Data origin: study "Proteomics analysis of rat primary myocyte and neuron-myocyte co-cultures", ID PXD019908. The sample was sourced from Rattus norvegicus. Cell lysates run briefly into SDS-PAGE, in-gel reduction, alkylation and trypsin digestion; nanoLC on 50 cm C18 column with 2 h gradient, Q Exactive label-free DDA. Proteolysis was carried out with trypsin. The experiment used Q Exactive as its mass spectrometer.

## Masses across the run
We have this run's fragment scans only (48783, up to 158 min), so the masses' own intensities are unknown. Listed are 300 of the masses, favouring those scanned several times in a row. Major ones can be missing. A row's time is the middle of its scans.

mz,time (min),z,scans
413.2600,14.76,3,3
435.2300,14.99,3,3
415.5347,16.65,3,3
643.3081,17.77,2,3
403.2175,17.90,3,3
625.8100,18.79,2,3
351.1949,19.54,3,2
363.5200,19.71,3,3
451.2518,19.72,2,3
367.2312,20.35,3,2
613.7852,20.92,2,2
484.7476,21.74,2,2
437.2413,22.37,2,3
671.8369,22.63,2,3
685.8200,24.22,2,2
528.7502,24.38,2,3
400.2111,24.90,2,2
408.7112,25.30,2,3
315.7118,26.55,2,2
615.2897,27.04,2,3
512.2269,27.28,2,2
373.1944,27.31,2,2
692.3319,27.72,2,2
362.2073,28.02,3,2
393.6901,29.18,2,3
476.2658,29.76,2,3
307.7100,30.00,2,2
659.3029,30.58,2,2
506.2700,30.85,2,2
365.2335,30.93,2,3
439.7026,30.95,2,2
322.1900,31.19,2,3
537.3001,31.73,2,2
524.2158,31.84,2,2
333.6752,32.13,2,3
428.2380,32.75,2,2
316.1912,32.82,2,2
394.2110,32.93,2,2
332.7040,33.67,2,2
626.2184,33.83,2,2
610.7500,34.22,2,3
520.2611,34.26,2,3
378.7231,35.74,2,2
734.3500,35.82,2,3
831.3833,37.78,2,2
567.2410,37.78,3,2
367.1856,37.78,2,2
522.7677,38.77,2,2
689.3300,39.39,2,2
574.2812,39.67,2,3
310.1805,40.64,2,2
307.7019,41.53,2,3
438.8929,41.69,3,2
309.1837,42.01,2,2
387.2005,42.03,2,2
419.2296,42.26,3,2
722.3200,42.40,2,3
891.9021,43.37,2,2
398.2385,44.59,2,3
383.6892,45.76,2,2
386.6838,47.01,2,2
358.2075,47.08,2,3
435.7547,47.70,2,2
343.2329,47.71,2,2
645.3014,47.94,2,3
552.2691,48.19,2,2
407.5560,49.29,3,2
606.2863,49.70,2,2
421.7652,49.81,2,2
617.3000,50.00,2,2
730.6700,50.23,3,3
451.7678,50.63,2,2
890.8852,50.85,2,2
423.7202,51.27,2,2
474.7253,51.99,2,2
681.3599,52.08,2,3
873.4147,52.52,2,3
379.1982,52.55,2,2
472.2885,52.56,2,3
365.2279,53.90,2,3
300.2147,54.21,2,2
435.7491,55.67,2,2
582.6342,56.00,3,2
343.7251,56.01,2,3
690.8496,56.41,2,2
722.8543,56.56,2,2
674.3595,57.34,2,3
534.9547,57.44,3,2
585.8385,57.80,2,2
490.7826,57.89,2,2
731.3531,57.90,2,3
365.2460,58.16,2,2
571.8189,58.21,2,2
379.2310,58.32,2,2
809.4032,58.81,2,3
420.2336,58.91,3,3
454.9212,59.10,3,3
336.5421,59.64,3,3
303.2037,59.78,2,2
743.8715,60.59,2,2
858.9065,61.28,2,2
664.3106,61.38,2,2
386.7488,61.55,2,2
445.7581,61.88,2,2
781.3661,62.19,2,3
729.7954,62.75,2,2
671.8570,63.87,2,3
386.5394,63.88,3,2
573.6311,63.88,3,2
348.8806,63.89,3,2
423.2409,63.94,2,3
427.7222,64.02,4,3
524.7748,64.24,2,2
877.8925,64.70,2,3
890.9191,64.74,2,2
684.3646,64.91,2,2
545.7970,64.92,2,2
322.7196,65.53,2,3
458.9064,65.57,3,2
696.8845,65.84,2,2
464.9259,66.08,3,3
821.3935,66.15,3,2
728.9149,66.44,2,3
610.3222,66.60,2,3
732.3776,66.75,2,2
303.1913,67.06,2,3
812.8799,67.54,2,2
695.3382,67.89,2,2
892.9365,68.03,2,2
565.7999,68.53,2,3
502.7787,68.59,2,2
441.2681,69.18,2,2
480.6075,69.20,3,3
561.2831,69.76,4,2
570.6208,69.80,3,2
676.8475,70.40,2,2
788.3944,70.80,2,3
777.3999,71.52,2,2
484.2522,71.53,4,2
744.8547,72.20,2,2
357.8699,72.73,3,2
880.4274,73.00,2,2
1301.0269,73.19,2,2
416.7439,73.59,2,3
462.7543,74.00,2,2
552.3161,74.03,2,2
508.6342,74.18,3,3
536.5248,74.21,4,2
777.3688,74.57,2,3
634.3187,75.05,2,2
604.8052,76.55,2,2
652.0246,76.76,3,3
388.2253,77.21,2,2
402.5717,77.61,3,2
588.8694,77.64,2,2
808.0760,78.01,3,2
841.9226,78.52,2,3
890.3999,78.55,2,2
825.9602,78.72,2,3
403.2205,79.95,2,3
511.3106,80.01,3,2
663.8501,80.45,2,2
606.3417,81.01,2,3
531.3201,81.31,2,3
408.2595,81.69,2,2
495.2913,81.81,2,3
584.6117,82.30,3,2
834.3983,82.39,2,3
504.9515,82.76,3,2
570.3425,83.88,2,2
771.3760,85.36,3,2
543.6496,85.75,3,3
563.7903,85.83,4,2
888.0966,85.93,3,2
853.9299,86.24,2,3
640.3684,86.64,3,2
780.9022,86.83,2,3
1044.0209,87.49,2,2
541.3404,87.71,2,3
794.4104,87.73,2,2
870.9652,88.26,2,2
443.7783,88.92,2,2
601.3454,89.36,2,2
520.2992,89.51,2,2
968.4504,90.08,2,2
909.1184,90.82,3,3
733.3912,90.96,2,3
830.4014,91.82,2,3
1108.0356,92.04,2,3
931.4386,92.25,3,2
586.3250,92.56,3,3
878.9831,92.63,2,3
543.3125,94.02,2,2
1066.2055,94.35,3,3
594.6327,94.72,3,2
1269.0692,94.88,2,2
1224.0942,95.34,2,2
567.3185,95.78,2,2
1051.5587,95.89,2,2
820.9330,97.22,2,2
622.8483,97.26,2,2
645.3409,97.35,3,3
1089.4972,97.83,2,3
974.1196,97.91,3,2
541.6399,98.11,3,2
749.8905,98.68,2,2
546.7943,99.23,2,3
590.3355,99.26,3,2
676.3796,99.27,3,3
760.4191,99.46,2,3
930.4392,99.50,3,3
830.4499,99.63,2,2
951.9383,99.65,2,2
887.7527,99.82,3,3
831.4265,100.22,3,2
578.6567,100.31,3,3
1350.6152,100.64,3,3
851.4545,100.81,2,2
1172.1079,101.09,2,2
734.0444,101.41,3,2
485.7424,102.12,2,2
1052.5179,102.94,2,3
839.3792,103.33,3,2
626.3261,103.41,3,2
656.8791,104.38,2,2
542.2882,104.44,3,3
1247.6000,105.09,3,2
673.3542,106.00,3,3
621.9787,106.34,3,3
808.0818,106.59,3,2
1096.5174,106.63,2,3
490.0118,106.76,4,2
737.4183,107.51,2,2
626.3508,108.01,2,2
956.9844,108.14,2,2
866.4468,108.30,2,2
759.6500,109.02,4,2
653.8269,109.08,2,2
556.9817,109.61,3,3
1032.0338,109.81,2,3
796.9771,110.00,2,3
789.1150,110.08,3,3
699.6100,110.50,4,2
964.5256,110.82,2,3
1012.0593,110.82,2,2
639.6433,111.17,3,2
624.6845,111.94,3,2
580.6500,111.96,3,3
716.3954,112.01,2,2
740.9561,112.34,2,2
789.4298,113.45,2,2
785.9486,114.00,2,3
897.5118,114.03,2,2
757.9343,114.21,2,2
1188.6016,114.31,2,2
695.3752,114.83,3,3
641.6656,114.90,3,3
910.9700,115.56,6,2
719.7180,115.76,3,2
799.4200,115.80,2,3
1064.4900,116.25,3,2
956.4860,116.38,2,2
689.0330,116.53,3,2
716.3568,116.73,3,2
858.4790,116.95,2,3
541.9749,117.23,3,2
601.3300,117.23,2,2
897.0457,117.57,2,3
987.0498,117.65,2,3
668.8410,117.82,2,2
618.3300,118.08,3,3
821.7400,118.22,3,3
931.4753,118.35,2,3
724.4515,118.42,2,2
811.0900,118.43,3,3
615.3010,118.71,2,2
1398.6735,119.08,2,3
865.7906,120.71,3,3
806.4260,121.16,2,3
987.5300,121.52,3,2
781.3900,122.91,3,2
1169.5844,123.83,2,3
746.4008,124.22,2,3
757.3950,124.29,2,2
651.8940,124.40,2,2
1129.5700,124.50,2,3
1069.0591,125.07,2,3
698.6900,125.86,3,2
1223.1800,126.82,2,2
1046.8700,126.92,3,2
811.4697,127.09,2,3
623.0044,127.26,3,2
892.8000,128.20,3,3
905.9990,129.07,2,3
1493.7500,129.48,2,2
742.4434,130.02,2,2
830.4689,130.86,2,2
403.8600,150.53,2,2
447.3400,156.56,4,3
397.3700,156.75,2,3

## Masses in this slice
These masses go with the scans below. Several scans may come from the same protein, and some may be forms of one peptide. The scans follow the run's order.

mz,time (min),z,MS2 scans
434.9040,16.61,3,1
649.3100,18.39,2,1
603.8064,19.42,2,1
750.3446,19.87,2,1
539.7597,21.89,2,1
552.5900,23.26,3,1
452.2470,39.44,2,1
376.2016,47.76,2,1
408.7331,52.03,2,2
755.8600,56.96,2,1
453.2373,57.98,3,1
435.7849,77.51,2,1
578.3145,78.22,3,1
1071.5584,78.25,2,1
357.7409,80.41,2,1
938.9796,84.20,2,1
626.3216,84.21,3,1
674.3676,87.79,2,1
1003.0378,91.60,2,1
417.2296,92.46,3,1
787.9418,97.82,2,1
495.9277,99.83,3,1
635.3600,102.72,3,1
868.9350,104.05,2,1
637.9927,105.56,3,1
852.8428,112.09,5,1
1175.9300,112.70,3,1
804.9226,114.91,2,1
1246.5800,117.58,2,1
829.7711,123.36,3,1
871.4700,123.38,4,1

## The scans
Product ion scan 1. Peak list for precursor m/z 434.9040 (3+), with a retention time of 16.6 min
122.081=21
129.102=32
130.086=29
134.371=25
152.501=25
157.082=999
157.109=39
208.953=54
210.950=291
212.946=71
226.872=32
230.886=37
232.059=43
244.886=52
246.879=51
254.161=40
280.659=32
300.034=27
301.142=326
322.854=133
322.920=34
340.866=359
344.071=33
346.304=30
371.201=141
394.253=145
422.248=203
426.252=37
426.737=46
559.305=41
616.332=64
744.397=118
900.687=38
Possible identities: {"RPPAHQERPSK": "very likely"}
Source protein: Coiled-coil and C2 domain-containing protein 1B (Cc2d1b, Q5FVK6)
Ions assigned:
422.248 → b4
394.253 → a4
744.397 → y6
616.332 → y5
559.305 → b5
254.161 → b2
129.102 → y1-H2O
130.086 → y1-NH3

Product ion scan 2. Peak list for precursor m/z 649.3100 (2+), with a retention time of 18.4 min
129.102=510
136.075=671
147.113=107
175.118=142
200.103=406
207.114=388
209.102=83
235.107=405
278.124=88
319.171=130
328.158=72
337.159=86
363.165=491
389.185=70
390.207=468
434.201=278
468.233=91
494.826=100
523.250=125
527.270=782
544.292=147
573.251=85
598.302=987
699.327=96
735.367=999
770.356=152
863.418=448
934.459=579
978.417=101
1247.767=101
Possible identities: {"YAQAQHAHAGSR via the M+1 peak": "near certain"}
Source protein: Nidogen-2 (Nid2, B5DFC9)
Ions assigned:
735.367 → y7
598.302 → y6
527.270 → y5
136.075 → immonium Y
934.459 → y9
363.165 → b3
390.207 → y4
863.418 → y8
200.103 → internal-AQ
235.107 → b2
207.114 → a2
434.201 → b4
770.356 → b7
175.118 → y1
319.171 → y3
523.250 → y10-NH3++
337.159 → internal-AQH
209.102 → internal-HA
328.158 → internal-QAQ

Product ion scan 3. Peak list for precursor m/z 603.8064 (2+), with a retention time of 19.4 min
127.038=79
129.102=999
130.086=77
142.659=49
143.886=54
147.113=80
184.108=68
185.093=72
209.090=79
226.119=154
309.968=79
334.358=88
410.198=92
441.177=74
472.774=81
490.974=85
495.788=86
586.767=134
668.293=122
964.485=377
Possible identities: {"KNPAKYENDK": "very likely"}
Source protein: Cytochrome b-c1 complex subunit 8 (Uqcrq, Q7TQ16)
Ions assigned:
129.102 → y1-H2O
964.485 → y8
226.119 → b2-NH3
668.293 → y5
147.113 → y1
130.086 → y1-NH3

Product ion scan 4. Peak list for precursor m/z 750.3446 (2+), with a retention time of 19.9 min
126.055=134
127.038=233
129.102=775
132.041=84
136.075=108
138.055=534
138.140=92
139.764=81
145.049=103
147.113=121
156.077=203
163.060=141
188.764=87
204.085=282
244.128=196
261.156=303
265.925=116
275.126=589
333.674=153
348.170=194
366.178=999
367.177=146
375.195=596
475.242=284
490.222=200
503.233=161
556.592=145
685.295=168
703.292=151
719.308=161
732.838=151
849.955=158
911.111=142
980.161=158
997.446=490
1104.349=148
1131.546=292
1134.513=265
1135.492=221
Possible identities: {"IDHHTDKYDNNK": "near certain"}
Source protein: a variant or close relative of Coagulation factor XIII A chain (F13a1, O08619)
Ions assigned:
366.178 → b3
129.102 → y1-H2O
375.195 → y3
275.126 → internal-HH
997.446 → y8
261.156 → y2
475.242 → a4
1134.513 → y9
490.222 → y4
244.128 → y2-NH3
348.170 → b3-H2O
685.295 → y11-NH3++
719.308 → b6
503.233 → b4
147.113 → y1
136.075 → immonium Y

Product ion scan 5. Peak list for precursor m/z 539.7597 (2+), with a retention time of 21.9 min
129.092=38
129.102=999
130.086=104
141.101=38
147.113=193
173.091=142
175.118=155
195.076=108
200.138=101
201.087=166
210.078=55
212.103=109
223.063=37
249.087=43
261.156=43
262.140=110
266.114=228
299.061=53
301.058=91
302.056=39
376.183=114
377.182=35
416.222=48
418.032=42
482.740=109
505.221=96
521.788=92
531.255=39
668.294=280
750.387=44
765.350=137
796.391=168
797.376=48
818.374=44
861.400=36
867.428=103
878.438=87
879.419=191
Possible identities: {"NPAKYENDK": "near certain"}
Source protein: Cytochrome b-c1 complex subunit 8 (Uqcrq, Q7TQ16)
Ions assigned:
129.102 → y1-H2O
668.294 → y5
266.114 → b3-NH3
147.113 → y1
796.391 → y6
376.183 → y3
262.140 → y2
482.740 → y8++
212.103 → b2
195.076 → b2-NH3
130.086 → y1-NH3
867.428 → y7
505.221 → y4
531.255 → p-NH3++

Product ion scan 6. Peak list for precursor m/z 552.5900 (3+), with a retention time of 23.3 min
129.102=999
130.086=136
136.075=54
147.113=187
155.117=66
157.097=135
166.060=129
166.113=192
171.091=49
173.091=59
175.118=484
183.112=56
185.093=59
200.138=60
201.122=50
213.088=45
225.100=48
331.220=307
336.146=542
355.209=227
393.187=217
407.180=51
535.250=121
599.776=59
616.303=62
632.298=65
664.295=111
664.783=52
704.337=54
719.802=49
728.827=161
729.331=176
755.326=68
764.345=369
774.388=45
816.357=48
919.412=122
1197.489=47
Possible identities: {"KAEEEHVEEEDRR": "near certain"}
Source protein: Erythrocyte membrane protein band 4.1-like 3 (Epb41l3, A6KF70)
Ions assigned:
175.118 → y1
764.345 → y12++
331.220 → y2
166.113 → y2++
729.331 → y11++ 13C
728.827 → y11++
535.250 → y8++
664.295 → y10++
755.326 → y12-H2O++
200.138 → b2
599.776 → y9++
183.112 → b2-NH3
704.337 → y5
719.802 → y11-H2O++
816.357 → y6-NH3

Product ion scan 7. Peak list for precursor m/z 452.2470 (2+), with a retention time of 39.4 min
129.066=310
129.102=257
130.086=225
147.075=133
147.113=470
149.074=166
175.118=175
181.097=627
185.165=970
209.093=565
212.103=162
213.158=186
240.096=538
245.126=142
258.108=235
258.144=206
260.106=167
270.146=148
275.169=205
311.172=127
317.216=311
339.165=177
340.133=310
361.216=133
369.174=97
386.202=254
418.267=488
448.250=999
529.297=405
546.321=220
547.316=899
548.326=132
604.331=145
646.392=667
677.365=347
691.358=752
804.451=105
Possible identities: {"EQVVSVSR": "near certain"}
Source protein: Lysosome-associated membrane glycoprotein 2 (Lamp2, P17046)
Ions assigned:
448.250 → y4
547.316 → y5
646.392 → y6
240.096 → b2-H2O
258.108 → b2
339.165 → b3-H2O
175.118 → y1
245.126 → y2-NH3
361.216 → y3

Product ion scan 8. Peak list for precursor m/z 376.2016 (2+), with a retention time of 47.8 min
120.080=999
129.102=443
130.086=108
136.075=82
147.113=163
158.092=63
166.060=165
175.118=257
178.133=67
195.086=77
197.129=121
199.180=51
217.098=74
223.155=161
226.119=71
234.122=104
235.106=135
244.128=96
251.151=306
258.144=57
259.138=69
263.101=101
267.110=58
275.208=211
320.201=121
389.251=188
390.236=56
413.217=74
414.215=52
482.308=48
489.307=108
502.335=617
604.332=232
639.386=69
Possible identities: not identified

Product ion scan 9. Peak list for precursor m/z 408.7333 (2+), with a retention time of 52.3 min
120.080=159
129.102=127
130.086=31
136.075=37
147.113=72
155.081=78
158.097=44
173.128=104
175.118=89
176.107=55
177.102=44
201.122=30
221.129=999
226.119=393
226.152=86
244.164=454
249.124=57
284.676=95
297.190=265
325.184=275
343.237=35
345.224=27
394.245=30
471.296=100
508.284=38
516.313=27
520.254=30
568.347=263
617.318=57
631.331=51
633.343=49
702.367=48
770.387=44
Possible identities: {"TFPGAVPK": "near certain"}
Source protein: Lysosome-associated membrane glycoprotein 2 (Lamp2, P17046)
Ions assigned:
221.129 → a2
244.164 → y2
226.119 → internal-PGA
568.347 → y6
120.080 → immonium F
129.102 → y1-H2O
471.296 → y5
284.676 → y6++
155.081 → internal-PG
147.113 → y1
249.124 → b2
343.237 → y3
130.086 → y1-NH3

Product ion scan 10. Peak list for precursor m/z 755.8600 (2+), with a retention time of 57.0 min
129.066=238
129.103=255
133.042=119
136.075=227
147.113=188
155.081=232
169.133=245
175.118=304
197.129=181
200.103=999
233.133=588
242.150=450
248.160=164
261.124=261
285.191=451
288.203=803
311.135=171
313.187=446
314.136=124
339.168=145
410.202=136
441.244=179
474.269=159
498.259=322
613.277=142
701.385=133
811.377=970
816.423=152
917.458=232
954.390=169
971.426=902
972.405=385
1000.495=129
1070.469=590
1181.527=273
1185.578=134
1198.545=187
Possible identities: {"AGALQVC(cam)PTDSYTK": "near certain"}
Source protein: Talin 2 (Tln2, A0ABK0KYB7)
Ions assigned:
200.103 → b3
811.377 → y7
971.426 → y8
1070.469 → y9
285.191 → a4
242.150 → internal-LQ
313.187 → b4
498.259 → y4
1181.527 → y10-NH3
129.103 → y1-H2O
129.066 → b2
136.075 → immonium Y
147.113 → y1
1198.545 → y10
441.244 → b5
954.390 → y8-NH3
248.160 → y2
613.277 → y5
314.136 → internal-PTD
133.042 → immonium C(cam)

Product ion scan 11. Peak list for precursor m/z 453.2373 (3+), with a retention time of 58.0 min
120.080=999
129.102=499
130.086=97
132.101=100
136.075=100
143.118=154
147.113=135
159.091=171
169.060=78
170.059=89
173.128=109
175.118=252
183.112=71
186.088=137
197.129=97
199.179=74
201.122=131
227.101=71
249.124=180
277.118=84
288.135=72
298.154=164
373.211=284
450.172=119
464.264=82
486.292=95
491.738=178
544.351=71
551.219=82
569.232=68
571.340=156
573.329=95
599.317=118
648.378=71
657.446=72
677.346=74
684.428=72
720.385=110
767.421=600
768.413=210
Possible identities: {"FEWKPASSLHR": "very likely"}
Source protein: Phosphatidylserine synthase 2 (Ptdss2, B2GV22)
Ions assigned:
120.080 → immonium F
767.421 → y7
175.118 → y1
249.124 → a2
159.091 → immonium W
599.317 → y5
277.118 → b2

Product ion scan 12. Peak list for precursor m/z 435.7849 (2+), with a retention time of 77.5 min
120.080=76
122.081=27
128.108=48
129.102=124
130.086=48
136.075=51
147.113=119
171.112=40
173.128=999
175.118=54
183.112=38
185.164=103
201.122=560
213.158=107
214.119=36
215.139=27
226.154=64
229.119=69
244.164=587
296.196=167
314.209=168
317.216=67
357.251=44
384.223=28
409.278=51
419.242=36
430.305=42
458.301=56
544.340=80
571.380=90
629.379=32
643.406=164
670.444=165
Possible identities: {"SIVLTIPK": "near certain"}
Source protein: a variant or close relative of Coagulation factor XIII A chain (F13a1, O08619)
Ions assigned:
173.128 → a2
244.164 → y2
201.122 → b2
314.209 → internal-VLT
296.196 → internal-VLT-H2O
670.444 → y6
129.102 → y1-H2O
147.113 → y1
213.158 → internal-IV
185.164 → internal-IV-CO
571.380 → y5
226.154 → y2-H2O
458.301 → y4
130.086 → y1-NH3
357.251 → y3
183.112 → b2-H2O
215.139 → internal-LT

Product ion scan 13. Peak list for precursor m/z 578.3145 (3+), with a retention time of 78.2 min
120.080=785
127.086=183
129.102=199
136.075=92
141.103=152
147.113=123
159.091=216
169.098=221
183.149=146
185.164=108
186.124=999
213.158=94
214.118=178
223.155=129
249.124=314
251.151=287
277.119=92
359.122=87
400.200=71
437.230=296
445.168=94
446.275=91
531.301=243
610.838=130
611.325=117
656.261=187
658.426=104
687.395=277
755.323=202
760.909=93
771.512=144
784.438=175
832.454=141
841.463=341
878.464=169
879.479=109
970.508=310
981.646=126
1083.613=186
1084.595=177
Possible identities: {"NVWLHLEGPGVMRPK": "near certain"}
Source protein: Coagulation factor XIII A chain (F13a1, O08619)
Ions assigned:
186.124 → a2
841.463 → y8
970.508 → y9
437.230 → internal-WLH
687.395 → y6
531.301 → y4
159.091 → immonium W
129.102 → y1-H2O
1083.613 → y10
214.118 → b2
784.438 → y7
610.838 → y11++
147.113 → y1
400.200 → b3

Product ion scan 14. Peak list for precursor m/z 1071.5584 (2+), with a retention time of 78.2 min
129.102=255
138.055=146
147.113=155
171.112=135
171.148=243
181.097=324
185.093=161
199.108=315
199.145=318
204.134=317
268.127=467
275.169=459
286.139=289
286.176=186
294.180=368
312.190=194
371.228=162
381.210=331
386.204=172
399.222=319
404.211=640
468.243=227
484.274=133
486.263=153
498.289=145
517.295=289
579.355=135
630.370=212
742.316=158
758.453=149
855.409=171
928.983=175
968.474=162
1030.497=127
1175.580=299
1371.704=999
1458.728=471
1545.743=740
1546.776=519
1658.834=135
Possible identities: {"VVSPTISSPVC(cam)QEQLIEAGK": "near certain"}
Source protein: Talin 2 (Tln2, A0ABK0KYB7)
Ions assigned:
1371.704 → y12
1545.743 → y14
404.211 → y4
1458.728 → y13
268.127 → internal-SPT-H2O
275.169 → y3
294.180 → internal-PTI-H2O
181.097 → internal-PT-H2O
399.222 → internal-SPTI
199.145 → b2
204.134 → y2
199.108 → internal-PT
1175.580 → y10
286.139 → internal-SPT
517.295 → y5
129.102 → y1-H2O
171.148 → a2
630.370 → y6
312.190 → internal-PTI
286.176 → b3
928.983 → y17++
386.204 → y4-H2O
185.093 → internal-SP
742.316 → internal-PVC(cam)QEQ
147.113 → y1
758.453 → y7
579.355 → b6-H2O
1658.834 → y15
171.112 → internal-PT-CO
484.274 → b5

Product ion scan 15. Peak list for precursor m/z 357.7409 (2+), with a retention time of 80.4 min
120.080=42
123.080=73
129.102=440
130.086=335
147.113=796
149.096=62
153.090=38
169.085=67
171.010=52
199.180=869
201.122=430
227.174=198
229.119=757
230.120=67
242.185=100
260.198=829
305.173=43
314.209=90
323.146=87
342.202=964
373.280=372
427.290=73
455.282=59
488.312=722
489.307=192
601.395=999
Possible identities: none found

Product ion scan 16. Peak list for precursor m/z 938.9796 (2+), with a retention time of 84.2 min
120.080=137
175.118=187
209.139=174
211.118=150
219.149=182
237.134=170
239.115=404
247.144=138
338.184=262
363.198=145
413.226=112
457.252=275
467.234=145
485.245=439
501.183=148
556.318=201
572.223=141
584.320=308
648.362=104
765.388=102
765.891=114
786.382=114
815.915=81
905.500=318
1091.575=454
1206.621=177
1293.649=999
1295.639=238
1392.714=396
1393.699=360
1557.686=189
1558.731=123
Possible identities: {"FVTHVSDWGSLATISTR": "near certain"}
Source protein: Cellular repressor of E1A-stimulated genes 1 (Creg1, B2GUX7)
Ions assigned:
1293.649 → y12
1091.575 → y10
485.245 → b4
239.115 → internal-TH
1392.714 → y13
905.500 → y9
584.320 → b5
338.184 → internal-VTH
175.118 → y1
219.149 → a2
1206.621 → y11
209.139 → internal-HV-CO
237.134 → internal-HV
211.118 → internal-TH-CO
467.234 → b4-H2O
363.198 → y3
247.144 → b2
120.080 → immonium F
786.382 → b7
765.891 → y14++ 13C
648.362 → y6
765.388 → y14++
815.915 → y15++

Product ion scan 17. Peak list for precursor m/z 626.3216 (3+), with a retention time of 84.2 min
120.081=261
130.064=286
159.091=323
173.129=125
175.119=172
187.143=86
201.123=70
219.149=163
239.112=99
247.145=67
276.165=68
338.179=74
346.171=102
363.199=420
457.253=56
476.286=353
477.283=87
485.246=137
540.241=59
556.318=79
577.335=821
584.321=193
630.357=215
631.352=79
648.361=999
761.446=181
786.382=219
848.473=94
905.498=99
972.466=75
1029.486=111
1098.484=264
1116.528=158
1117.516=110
Same neutral mass as scan 16, at another charge and at about the same time. Recurring here: that scan's b2, b4, b5, b7, y1, y3, y6 and y9.
Possible identities: {"FVTHVSDWGSLATISTR": "near certain"}
Source protein: Cellular repressor of E1A-stimulated genes 1 (Creg1, B2GUX7)
Ions assigned:
648.361 → y6
577.335 → y5
363.199 → y3
476.286 → y4
159.091 → immonium W
1098.484 → b10-H2O
120.081 → immonium F
786.382 → b7
630.357 → y6-H2O
584.321 → b5
761.446 → y7
175.119 → y1
219.149 → a2
1116.528 → b10
485.246 → b4
173.129 → internal-VT-CO
1029.486 → b9
346.171 → y3-NH3
905.498 → y9
848.473 → y8
631.352 → y6-NH3
972.466 → b8
201.123 → internal-VT
276.165 → y2
247.145 → b2
457.253 → a4

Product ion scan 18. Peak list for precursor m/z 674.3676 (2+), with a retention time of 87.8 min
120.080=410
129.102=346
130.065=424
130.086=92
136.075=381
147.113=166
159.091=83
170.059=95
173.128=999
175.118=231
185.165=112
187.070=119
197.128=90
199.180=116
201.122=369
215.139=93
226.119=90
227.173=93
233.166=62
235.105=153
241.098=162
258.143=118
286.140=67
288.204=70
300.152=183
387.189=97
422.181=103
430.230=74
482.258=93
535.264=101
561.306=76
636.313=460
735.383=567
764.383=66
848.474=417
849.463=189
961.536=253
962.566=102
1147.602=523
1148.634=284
Possible identities: {"TVGELLVTIC(cam)SR": "near certain"}
Source protein: Talin 2 (Tln2, A0ABK0KYB7)
Ions assigned:
173.128 → a2
735.383 → y6
1147.602 → y10
636.313 → y5
848.474 → y7
201.122 → b2
961.536 → y8
175.118 → y1
300.152 → internal-GEL
187.070 → internal-GE
258.143 → b3
199.180 → internal-LL-CO
422.181 → y3
535.264 → y4
387.189 → b4
215.139 → internal-TI
482.258 → b5-H2O
227.173 → internal-LL
197.128 → internal-TI-H2O
286.140 → internal-VGE

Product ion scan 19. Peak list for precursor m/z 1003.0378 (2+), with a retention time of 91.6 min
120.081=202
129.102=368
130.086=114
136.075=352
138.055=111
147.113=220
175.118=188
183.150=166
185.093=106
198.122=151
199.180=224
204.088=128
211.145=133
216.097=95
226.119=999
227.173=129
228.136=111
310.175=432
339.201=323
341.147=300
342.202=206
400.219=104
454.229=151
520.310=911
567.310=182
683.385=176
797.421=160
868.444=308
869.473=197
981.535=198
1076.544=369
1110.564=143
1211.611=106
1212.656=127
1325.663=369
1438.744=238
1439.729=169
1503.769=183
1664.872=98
Possible identities: {"LLDPQINTEIANYPIYK": "near certain"}
Source protein: RAB GTPase activating protein 1 (Rabgap1, D3ZX42)
Ions assigned:
226.119 → internal-PQ
520.310 → y4
310.175 → y2
1325.663 → y11
129.102 → y1-H2O
136.075 → immonium Y
339.201 → internal-PQI
868.444 → y7
1438.744 → y12
199.180 → a2
147.113 → y1
342.202 → b3
981.535 → y8
567.310 → b5
683.385 → y5
797.421 → y6
454.229 → internal-LDPQ
198.122 → internal-PQ-CO
1110.564 → y9
227.173 → b2
130.086 → y1-NH3
1211.611 → y10
216.097 → internal-NT

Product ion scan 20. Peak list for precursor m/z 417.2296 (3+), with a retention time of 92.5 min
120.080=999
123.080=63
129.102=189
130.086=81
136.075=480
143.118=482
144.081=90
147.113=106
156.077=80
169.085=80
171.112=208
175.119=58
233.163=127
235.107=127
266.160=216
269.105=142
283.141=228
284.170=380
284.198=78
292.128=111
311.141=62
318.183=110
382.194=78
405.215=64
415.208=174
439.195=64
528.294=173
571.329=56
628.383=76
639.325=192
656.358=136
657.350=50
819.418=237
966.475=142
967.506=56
Possible identities: {"LGLFYQLMHK": "near certain"}
Source protein: 2-hydroxyacyl-CoA lyase 2 (Ilvbl, A6K931)
Ions assigned:
120.080 → immonium F
143.118 → a2
136.075 → immonium Y
284.170 → y2
819.418 → y6
266.160 → y2-H2O
171.112 → b2
639.325 → y5-NH3
129.102 → y1-H2O
415.208 → y3
528.294 → y4
966.475 → y7
269.105 → internal-MH
656.358 → y5
292.128 → internal-YQ
147.113 → y1
130.086 → y1-NH3
284.198 → b3
405.215 → internal-YQL
439.195 → internal-FYQ

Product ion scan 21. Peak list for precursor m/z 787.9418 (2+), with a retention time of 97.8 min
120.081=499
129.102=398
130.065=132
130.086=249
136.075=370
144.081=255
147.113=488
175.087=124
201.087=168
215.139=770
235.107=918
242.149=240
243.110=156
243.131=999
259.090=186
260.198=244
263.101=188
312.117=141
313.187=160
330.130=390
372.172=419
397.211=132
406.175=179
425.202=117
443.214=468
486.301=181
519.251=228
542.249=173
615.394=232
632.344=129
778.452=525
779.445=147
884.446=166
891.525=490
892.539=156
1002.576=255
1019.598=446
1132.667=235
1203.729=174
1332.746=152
Possible identities: {"IEEALQLYNQIIK": "near certain"}
Source protein: Signal recognition particle subunit SRP72 (Srp72, A0A8I5ZUX3)
Ions assigned:
243.131 → b2
215.139 → a2
778.452 → y6
891.525 → y7
147.113 → y1
443.214 → b4
1019.598 → y8
372.172 → b3
129.102 → y1-H2O
330.130 → internal-EEA
136.075 → immonium Y
1002.576 → y8-NH3
130.086 → y1-NH3
260.198 → y2
242.149 → internal-LQ
1132.667 → y9
615.394 → y5
259.090 → internal-EE
406.175 → internal-YNQ
1203.729 → y10
201.087 → internal-EA
313.187 → internal-ALQ
243.110 → internal-NQ
1332.746 → y11
779.445 → p-NH3++
312.117 → internal-EEA-H2O
425.202 → b4-H2O

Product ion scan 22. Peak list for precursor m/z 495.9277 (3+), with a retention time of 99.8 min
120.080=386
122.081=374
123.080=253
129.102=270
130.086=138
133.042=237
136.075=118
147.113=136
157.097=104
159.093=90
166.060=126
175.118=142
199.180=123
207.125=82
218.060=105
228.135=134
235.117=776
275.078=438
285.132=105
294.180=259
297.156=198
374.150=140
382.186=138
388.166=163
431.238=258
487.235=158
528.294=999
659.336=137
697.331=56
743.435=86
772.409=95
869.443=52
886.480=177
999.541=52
Possible identities: {"VGGC(cam)LLNLMPHFK": "near certain"}
Source protein: Rho guanine nucleotide exchange factor 6 (Arhgef6, Q5XXR3)
Ions assigned:
528.294 → y4
235.117 → internal-PH
120.080 → immonium F
129.102 → a2
294.180 → y2
431.238 → y3
133.042 → immonium C(cam)
388.166 → internal-GGC(cam)L
487.235 → b5
374.150 → b4
130.086 → y1-NH3
382.186 → internal-PHF
659.336 → y5
147.113 → y1
228.135 → internal-LN
218.060 → internal-GC(cam)
157.097 → b2
772.409 → y6
207.125 → internal-PH-CO
697.331 → b7-NH3
999.541 → y8
869.443 → y7-NH3

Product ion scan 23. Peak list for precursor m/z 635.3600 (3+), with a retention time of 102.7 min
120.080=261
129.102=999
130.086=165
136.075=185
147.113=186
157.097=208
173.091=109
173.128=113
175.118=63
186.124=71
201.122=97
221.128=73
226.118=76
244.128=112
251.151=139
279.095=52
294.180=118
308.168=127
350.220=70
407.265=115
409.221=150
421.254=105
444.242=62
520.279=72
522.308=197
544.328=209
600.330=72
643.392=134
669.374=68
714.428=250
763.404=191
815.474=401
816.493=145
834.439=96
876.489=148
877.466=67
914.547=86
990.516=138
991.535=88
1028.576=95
Possible identities: {"GVSLKDYLNVTAVHLFK": "near certain"}
Source protein: Coagulation factor XIII A chain (F13a1, O08619)
Ions assigned:
129.102 → a2
815.474 → y7
120.080 → immonium F
714.428 → y6
544.328 → y4
157.097 → b2
763.404 → b7
147.113 → y1
136.075 → immonium Y
130.086 → y1-NH3
409.221 → internal-TAVH
876.489 → b8
251.151 → internal-HL
990.516 → b9
643.392 → y5
294.180 → y2
407.265 → y3
173.128 → internal-SL-CO
244.128 → b3
173.091 → internal-TA
421.254 → internal-AVHL
201.122 → internal-SL
1028.576 → y9
914.547 → y8
226.118 → b3-H2O
520.279 → internal-LKDY
600.330 → b6
350.220 → internal-VHL
444.242 → internal-SLKD
279.095 → internal-DY

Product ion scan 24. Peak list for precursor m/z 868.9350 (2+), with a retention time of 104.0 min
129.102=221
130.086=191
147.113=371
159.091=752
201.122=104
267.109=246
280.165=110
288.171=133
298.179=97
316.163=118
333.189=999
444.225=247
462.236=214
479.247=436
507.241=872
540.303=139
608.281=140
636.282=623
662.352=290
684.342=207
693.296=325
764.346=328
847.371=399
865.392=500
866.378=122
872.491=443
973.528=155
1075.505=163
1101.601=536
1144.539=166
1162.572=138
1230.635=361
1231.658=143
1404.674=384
Possible identities: no confident match

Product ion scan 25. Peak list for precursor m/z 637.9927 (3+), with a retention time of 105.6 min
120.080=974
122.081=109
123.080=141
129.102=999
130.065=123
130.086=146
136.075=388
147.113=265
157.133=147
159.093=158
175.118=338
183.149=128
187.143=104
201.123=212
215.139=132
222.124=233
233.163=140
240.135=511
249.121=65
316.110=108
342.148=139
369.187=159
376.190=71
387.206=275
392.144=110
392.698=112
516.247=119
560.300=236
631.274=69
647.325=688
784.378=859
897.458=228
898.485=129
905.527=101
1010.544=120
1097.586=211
Possible identities: {"(pyro)-QKFEDALSLIHSAWQR": "near certain"}
Source protein: Pleckstrin homology domain-containing family M member 2 (Plekhm2, D4A932)
Ions assigned:
120.080 → immonium F
784.378 → y6
647.325 → y5
240.135 → b2
175.118 → y1
387.206 → b3
560.300 → y4
222.124 → b2-H2O
897.458 → y7
201.123 → internal-LS
1097.586 → y9
369.187 → b3-H2O
159.093 → immonium W
1010.544 → y8
516.247 → b4
392.698 → y6++
392.144 → internal-FED
631.274 → b5

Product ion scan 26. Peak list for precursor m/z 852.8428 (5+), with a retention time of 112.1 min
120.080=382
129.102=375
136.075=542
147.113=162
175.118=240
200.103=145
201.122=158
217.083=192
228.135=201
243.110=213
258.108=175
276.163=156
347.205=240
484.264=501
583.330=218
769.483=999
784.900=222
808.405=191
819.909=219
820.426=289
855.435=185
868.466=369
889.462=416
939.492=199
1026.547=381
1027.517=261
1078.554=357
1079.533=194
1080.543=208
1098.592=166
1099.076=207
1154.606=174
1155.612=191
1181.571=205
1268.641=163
Possible identities: {"KLLVDSLPPSTKPFQEAQSELNQAAADLNQSAGEVVHATR": "very likely"}
Source protein: Talin 2 (Tln2, A0ABK0KYB7)
Ions assigned:
769.483 → b7
484.264 → y4
120.080 → immonium F
1026.547 → y10
868.466 → y8
175.118 → y1
347.205 → y3
819.909 → y16++
583.330 → y5
243.110 → internal-NQ
228.135 → y6+++
939.492 → y9
217.083 → internal-SE
1155.612 → y11 13C
855.435 → y17++
258.108 → internal-QE
1154.606 → y11
1098.592 → b20++
1268.641 → y12
201.122 → internal-SL
276.163 → y2
200.103 → internal-AQ

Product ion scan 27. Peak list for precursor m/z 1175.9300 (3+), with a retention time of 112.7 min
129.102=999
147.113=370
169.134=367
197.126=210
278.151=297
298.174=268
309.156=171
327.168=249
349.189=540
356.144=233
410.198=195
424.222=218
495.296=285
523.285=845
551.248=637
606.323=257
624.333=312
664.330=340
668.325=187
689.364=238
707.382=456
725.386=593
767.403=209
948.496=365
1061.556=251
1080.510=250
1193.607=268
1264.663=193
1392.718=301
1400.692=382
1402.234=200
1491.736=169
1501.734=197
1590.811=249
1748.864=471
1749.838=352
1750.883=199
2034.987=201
Possible identities: no peptide assigned

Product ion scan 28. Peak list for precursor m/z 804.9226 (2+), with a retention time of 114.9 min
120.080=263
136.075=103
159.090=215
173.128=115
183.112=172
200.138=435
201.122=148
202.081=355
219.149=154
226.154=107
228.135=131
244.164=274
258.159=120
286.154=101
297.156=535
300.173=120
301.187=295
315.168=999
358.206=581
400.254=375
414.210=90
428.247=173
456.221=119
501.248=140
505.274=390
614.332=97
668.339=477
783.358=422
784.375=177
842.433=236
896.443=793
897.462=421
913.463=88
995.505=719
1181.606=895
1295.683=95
Possible identities: {"ISNIWVLDYFGGPK": "near certain"}
Source protein: Cellular repressor of E1A-stimulated genes 1 (Creg1, B2GUX7)
Ions assigned:
315.168 → b3
1181.606 → y10
896.443 → y8
995.505 → y9
358.206 → y4
297.156 → b3-H2O
668.339 → y6
200.138 → internal-NI-CO
783.358 → y7
505.274 → y5
400.254 → a4
202.081 → internal-SN
301.187 → y3
244.164 → y2
120.080 → immonium F
159.090 → immonium W
428.247 → b4
183.112 → b2-H2O
201.122 → b2
228.135 → internal-NI
258.159 → internal-WV-CO
173.128 → a2
226.154 → y2-H2O
136.075 → immonium Y
286.154 → internal-WV
614.332 → b5
414.210 → internal-NIW

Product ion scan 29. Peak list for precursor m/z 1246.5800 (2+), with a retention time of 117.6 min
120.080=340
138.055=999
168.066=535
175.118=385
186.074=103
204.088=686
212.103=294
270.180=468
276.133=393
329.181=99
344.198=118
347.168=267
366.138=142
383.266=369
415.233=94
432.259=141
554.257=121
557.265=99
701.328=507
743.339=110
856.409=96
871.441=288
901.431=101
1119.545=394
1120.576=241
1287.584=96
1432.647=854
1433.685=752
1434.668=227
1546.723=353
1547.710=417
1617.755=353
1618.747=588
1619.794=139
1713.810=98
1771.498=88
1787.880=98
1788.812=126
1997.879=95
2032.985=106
Possible identities: {"AGFALDEGLAN(deam)PTDAFTVFYSER": "likely", "AGFALDEGLANPTDAFTVFYSER via the M+1 peak": "long shot"}
Either deamidation, or the instrument picked a heavier isotope.
Source protein: Aminoacylase-1A (Acy1a, Q6AYS7) (or a close relative)
Ions assigned, assuming the first:
1432.647 → y12
1618.747 → y14
701.328 → y5
1547.710 → y13
1119.545 → y9
276.133 → b3
175.118 → y1
120.080 → immonium F
347.168 → b4
1788.812 → y16
554.257 → y4
743.339 → b8-H2O
901.431 → y7
557.265 → b6-H2O
1713.810 → y15-H2O
856.409 → b9-H2O

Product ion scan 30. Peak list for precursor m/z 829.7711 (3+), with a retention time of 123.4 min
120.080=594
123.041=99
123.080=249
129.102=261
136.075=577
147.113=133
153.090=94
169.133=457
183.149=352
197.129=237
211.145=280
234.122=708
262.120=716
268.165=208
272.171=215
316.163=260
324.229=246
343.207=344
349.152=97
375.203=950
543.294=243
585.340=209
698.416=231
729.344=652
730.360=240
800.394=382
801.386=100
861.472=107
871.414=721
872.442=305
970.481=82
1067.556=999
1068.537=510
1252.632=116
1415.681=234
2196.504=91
Possible identities: {"NFLPILFNLYGQPVAAGEAEAPR": "near certain"}
Source protein: Ribosomal RNA processing 12 (Rrp12, M0R3M8)
Ions assigned:
1067.556 → y11
375.203 → b3
871.414 → y9
262.120 → b2
234.122 → a2
729.344 → y7
120.080 → immonium F
136.075 → immonium Y
169.133 → internal-PV-CO
800.394 → y8
183.149 → internal-LP-CO
343.207 → y3
211.145 → internal-LP
324.229 → internal-LPI
543.294 → y5
197.129 → internal-PV
1415.681 → y14
698.416 → b6
272.171 → y2
585.340 → b5
268.165 → internal-PVA
1252.632 → y13
349.152 → internal-YGQ
970.481 → y10

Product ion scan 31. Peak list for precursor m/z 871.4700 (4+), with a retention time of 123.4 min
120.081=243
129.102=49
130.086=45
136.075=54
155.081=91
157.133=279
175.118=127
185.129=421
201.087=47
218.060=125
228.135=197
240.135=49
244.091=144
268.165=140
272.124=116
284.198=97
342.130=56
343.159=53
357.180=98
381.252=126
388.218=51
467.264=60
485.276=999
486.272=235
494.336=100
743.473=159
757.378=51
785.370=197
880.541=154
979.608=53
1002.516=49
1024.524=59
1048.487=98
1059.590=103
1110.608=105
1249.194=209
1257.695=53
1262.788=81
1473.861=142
Possible identities: {"AIVQDQGC(cam)LPGLILFMDHPNPSVVHSALLALR via the M+1 peak": "very likely"}
Source protein: Armadillo repeat-containing protein 1 (Armc1, A0A9K3Y717)
Ions assigned:
185.129 → b2
157.133 → a2
120.081 → immonium F
1249.194 → y23++
743.473 → y7
880.541 → y8
1473.861 → y14
268.165 → internal-LPG
175.118 → y1
381.252 → internal-LPGL
494.336 → internal-PGLIL
284.198 → b3
979.608 → y9
1002.516 → y18++

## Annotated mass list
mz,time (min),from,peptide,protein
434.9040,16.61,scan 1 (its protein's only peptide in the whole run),RPPAHQERPSK,Cc2d1b (rests on one peptide)
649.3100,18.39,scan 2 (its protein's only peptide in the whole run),YAQAQHAHAGSR via the M+1 peak,Nid2 (rests on one peptide)
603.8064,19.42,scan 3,KNPAKYENDK,Uqcrq
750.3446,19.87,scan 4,IDHHTDKYDNNK,a variant or close relative of F13a1
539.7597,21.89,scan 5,NPAKYENDK,Uqcrq
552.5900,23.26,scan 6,KAEEEHVEEEDRR,Epb41l3
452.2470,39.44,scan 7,EQVVSVSR,Lamp2
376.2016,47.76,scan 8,not assigned,-
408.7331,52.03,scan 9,TFPGAVPK,Lamp2
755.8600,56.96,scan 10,AGALQVC(cam)PTDSYTK,Tln2
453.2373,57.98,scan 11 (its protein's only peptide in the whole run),FEWKPASSLHR,Ptdss2 (rests on one peptide)
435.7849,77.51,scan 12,SIVLTIPK,a variant or close relative of F13a1
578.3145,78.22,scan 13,NVWLHLEGPGVMRPK,F13a1
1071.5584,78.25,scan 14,VVSPTISSPVC(cam)QEQLIEAGK,Tln2
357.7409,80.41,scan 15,not assigned,-
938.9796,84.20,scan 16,FVTHVSDWGSLATISTR,Creg1
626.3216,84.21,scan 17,FVTHVSDWGSLATISTR,Creg1
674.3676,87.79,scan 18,TVGELLVTIC(cam)SR,Tln2
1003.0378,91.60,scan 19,LLDPQINTEIANYPIYK,Rabgap1
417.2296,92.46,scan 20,LGLFYQLMHK,Ilvbl
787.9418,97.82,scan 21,IEEALQLYNQIIK,Srp72
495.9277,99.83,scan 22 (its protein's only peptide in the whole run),VGGC(cam)LLNLMPHFK,Arhgef6 (rests on one peptide)
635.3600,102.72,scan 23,GVSLKDYLNVTAVHLFK,F13a1
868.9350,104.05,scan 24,not assigned,-
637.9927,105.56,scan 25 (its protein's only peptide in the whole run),(pyro)-QKFEDALSLIHSAWQR,Plekhm2 (rests on one peptide)
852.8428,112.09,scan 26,KLLVDSLPPSTKPFQEAQSELNQAAADLNQSAGEVVHATR,Tln2
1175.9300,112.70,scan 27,not assigned,-
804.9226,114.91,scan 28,ISNIWVLDYFGGPK,Creg1
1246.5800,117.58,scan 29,AGFALDEGLAN(deam)PTDAFTVFYSER (uncertain),Acy1a (or a close relative)
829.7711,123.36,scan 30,NFLPILFNLYGQPVAAGEAEAPR,Rrp12
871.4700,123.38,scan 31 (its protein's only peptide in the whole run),AIVQDQGC(cam)LPGLILFMDHPNPSVVHSALLALR via the M+1 peak,Armc1 (rests on one peptide)

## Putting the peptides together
- Scans 3 and 5: 2 peptides of Cytochrome b-c1 complex subunit 8 (Uqcrq, Q7TQ16). These scans cover residues 73-82 of its 82 residues.
- Scans 4, 12, 13 and 23: 4 peptides of Coagulation factor XIII A chain (F13a1, O08619) or of its close relatives.
- Scans 7 and 9: 2 peptides of Lysosome-associated membrane glycoprotein 2 (Lamp2, P17046). These scans cover residues 121-128 and 335-342 of its 411 residues.
- Scans 10, 14, 18 and 26: 4 peptides of Talin 2 (Tln2, A0ABK0KYB7). These scans cover residues 111-122, 727-746, 1226-1265 and 1907-1920 of its 2514 residues.
- Scans 16, 17 and 28: 2 peptides of Cellular repressor of E1A-stimulated genes 1 (Creg1, B2GUX7). These scans cover residues 176-192 and 309-322 of its 335 residues.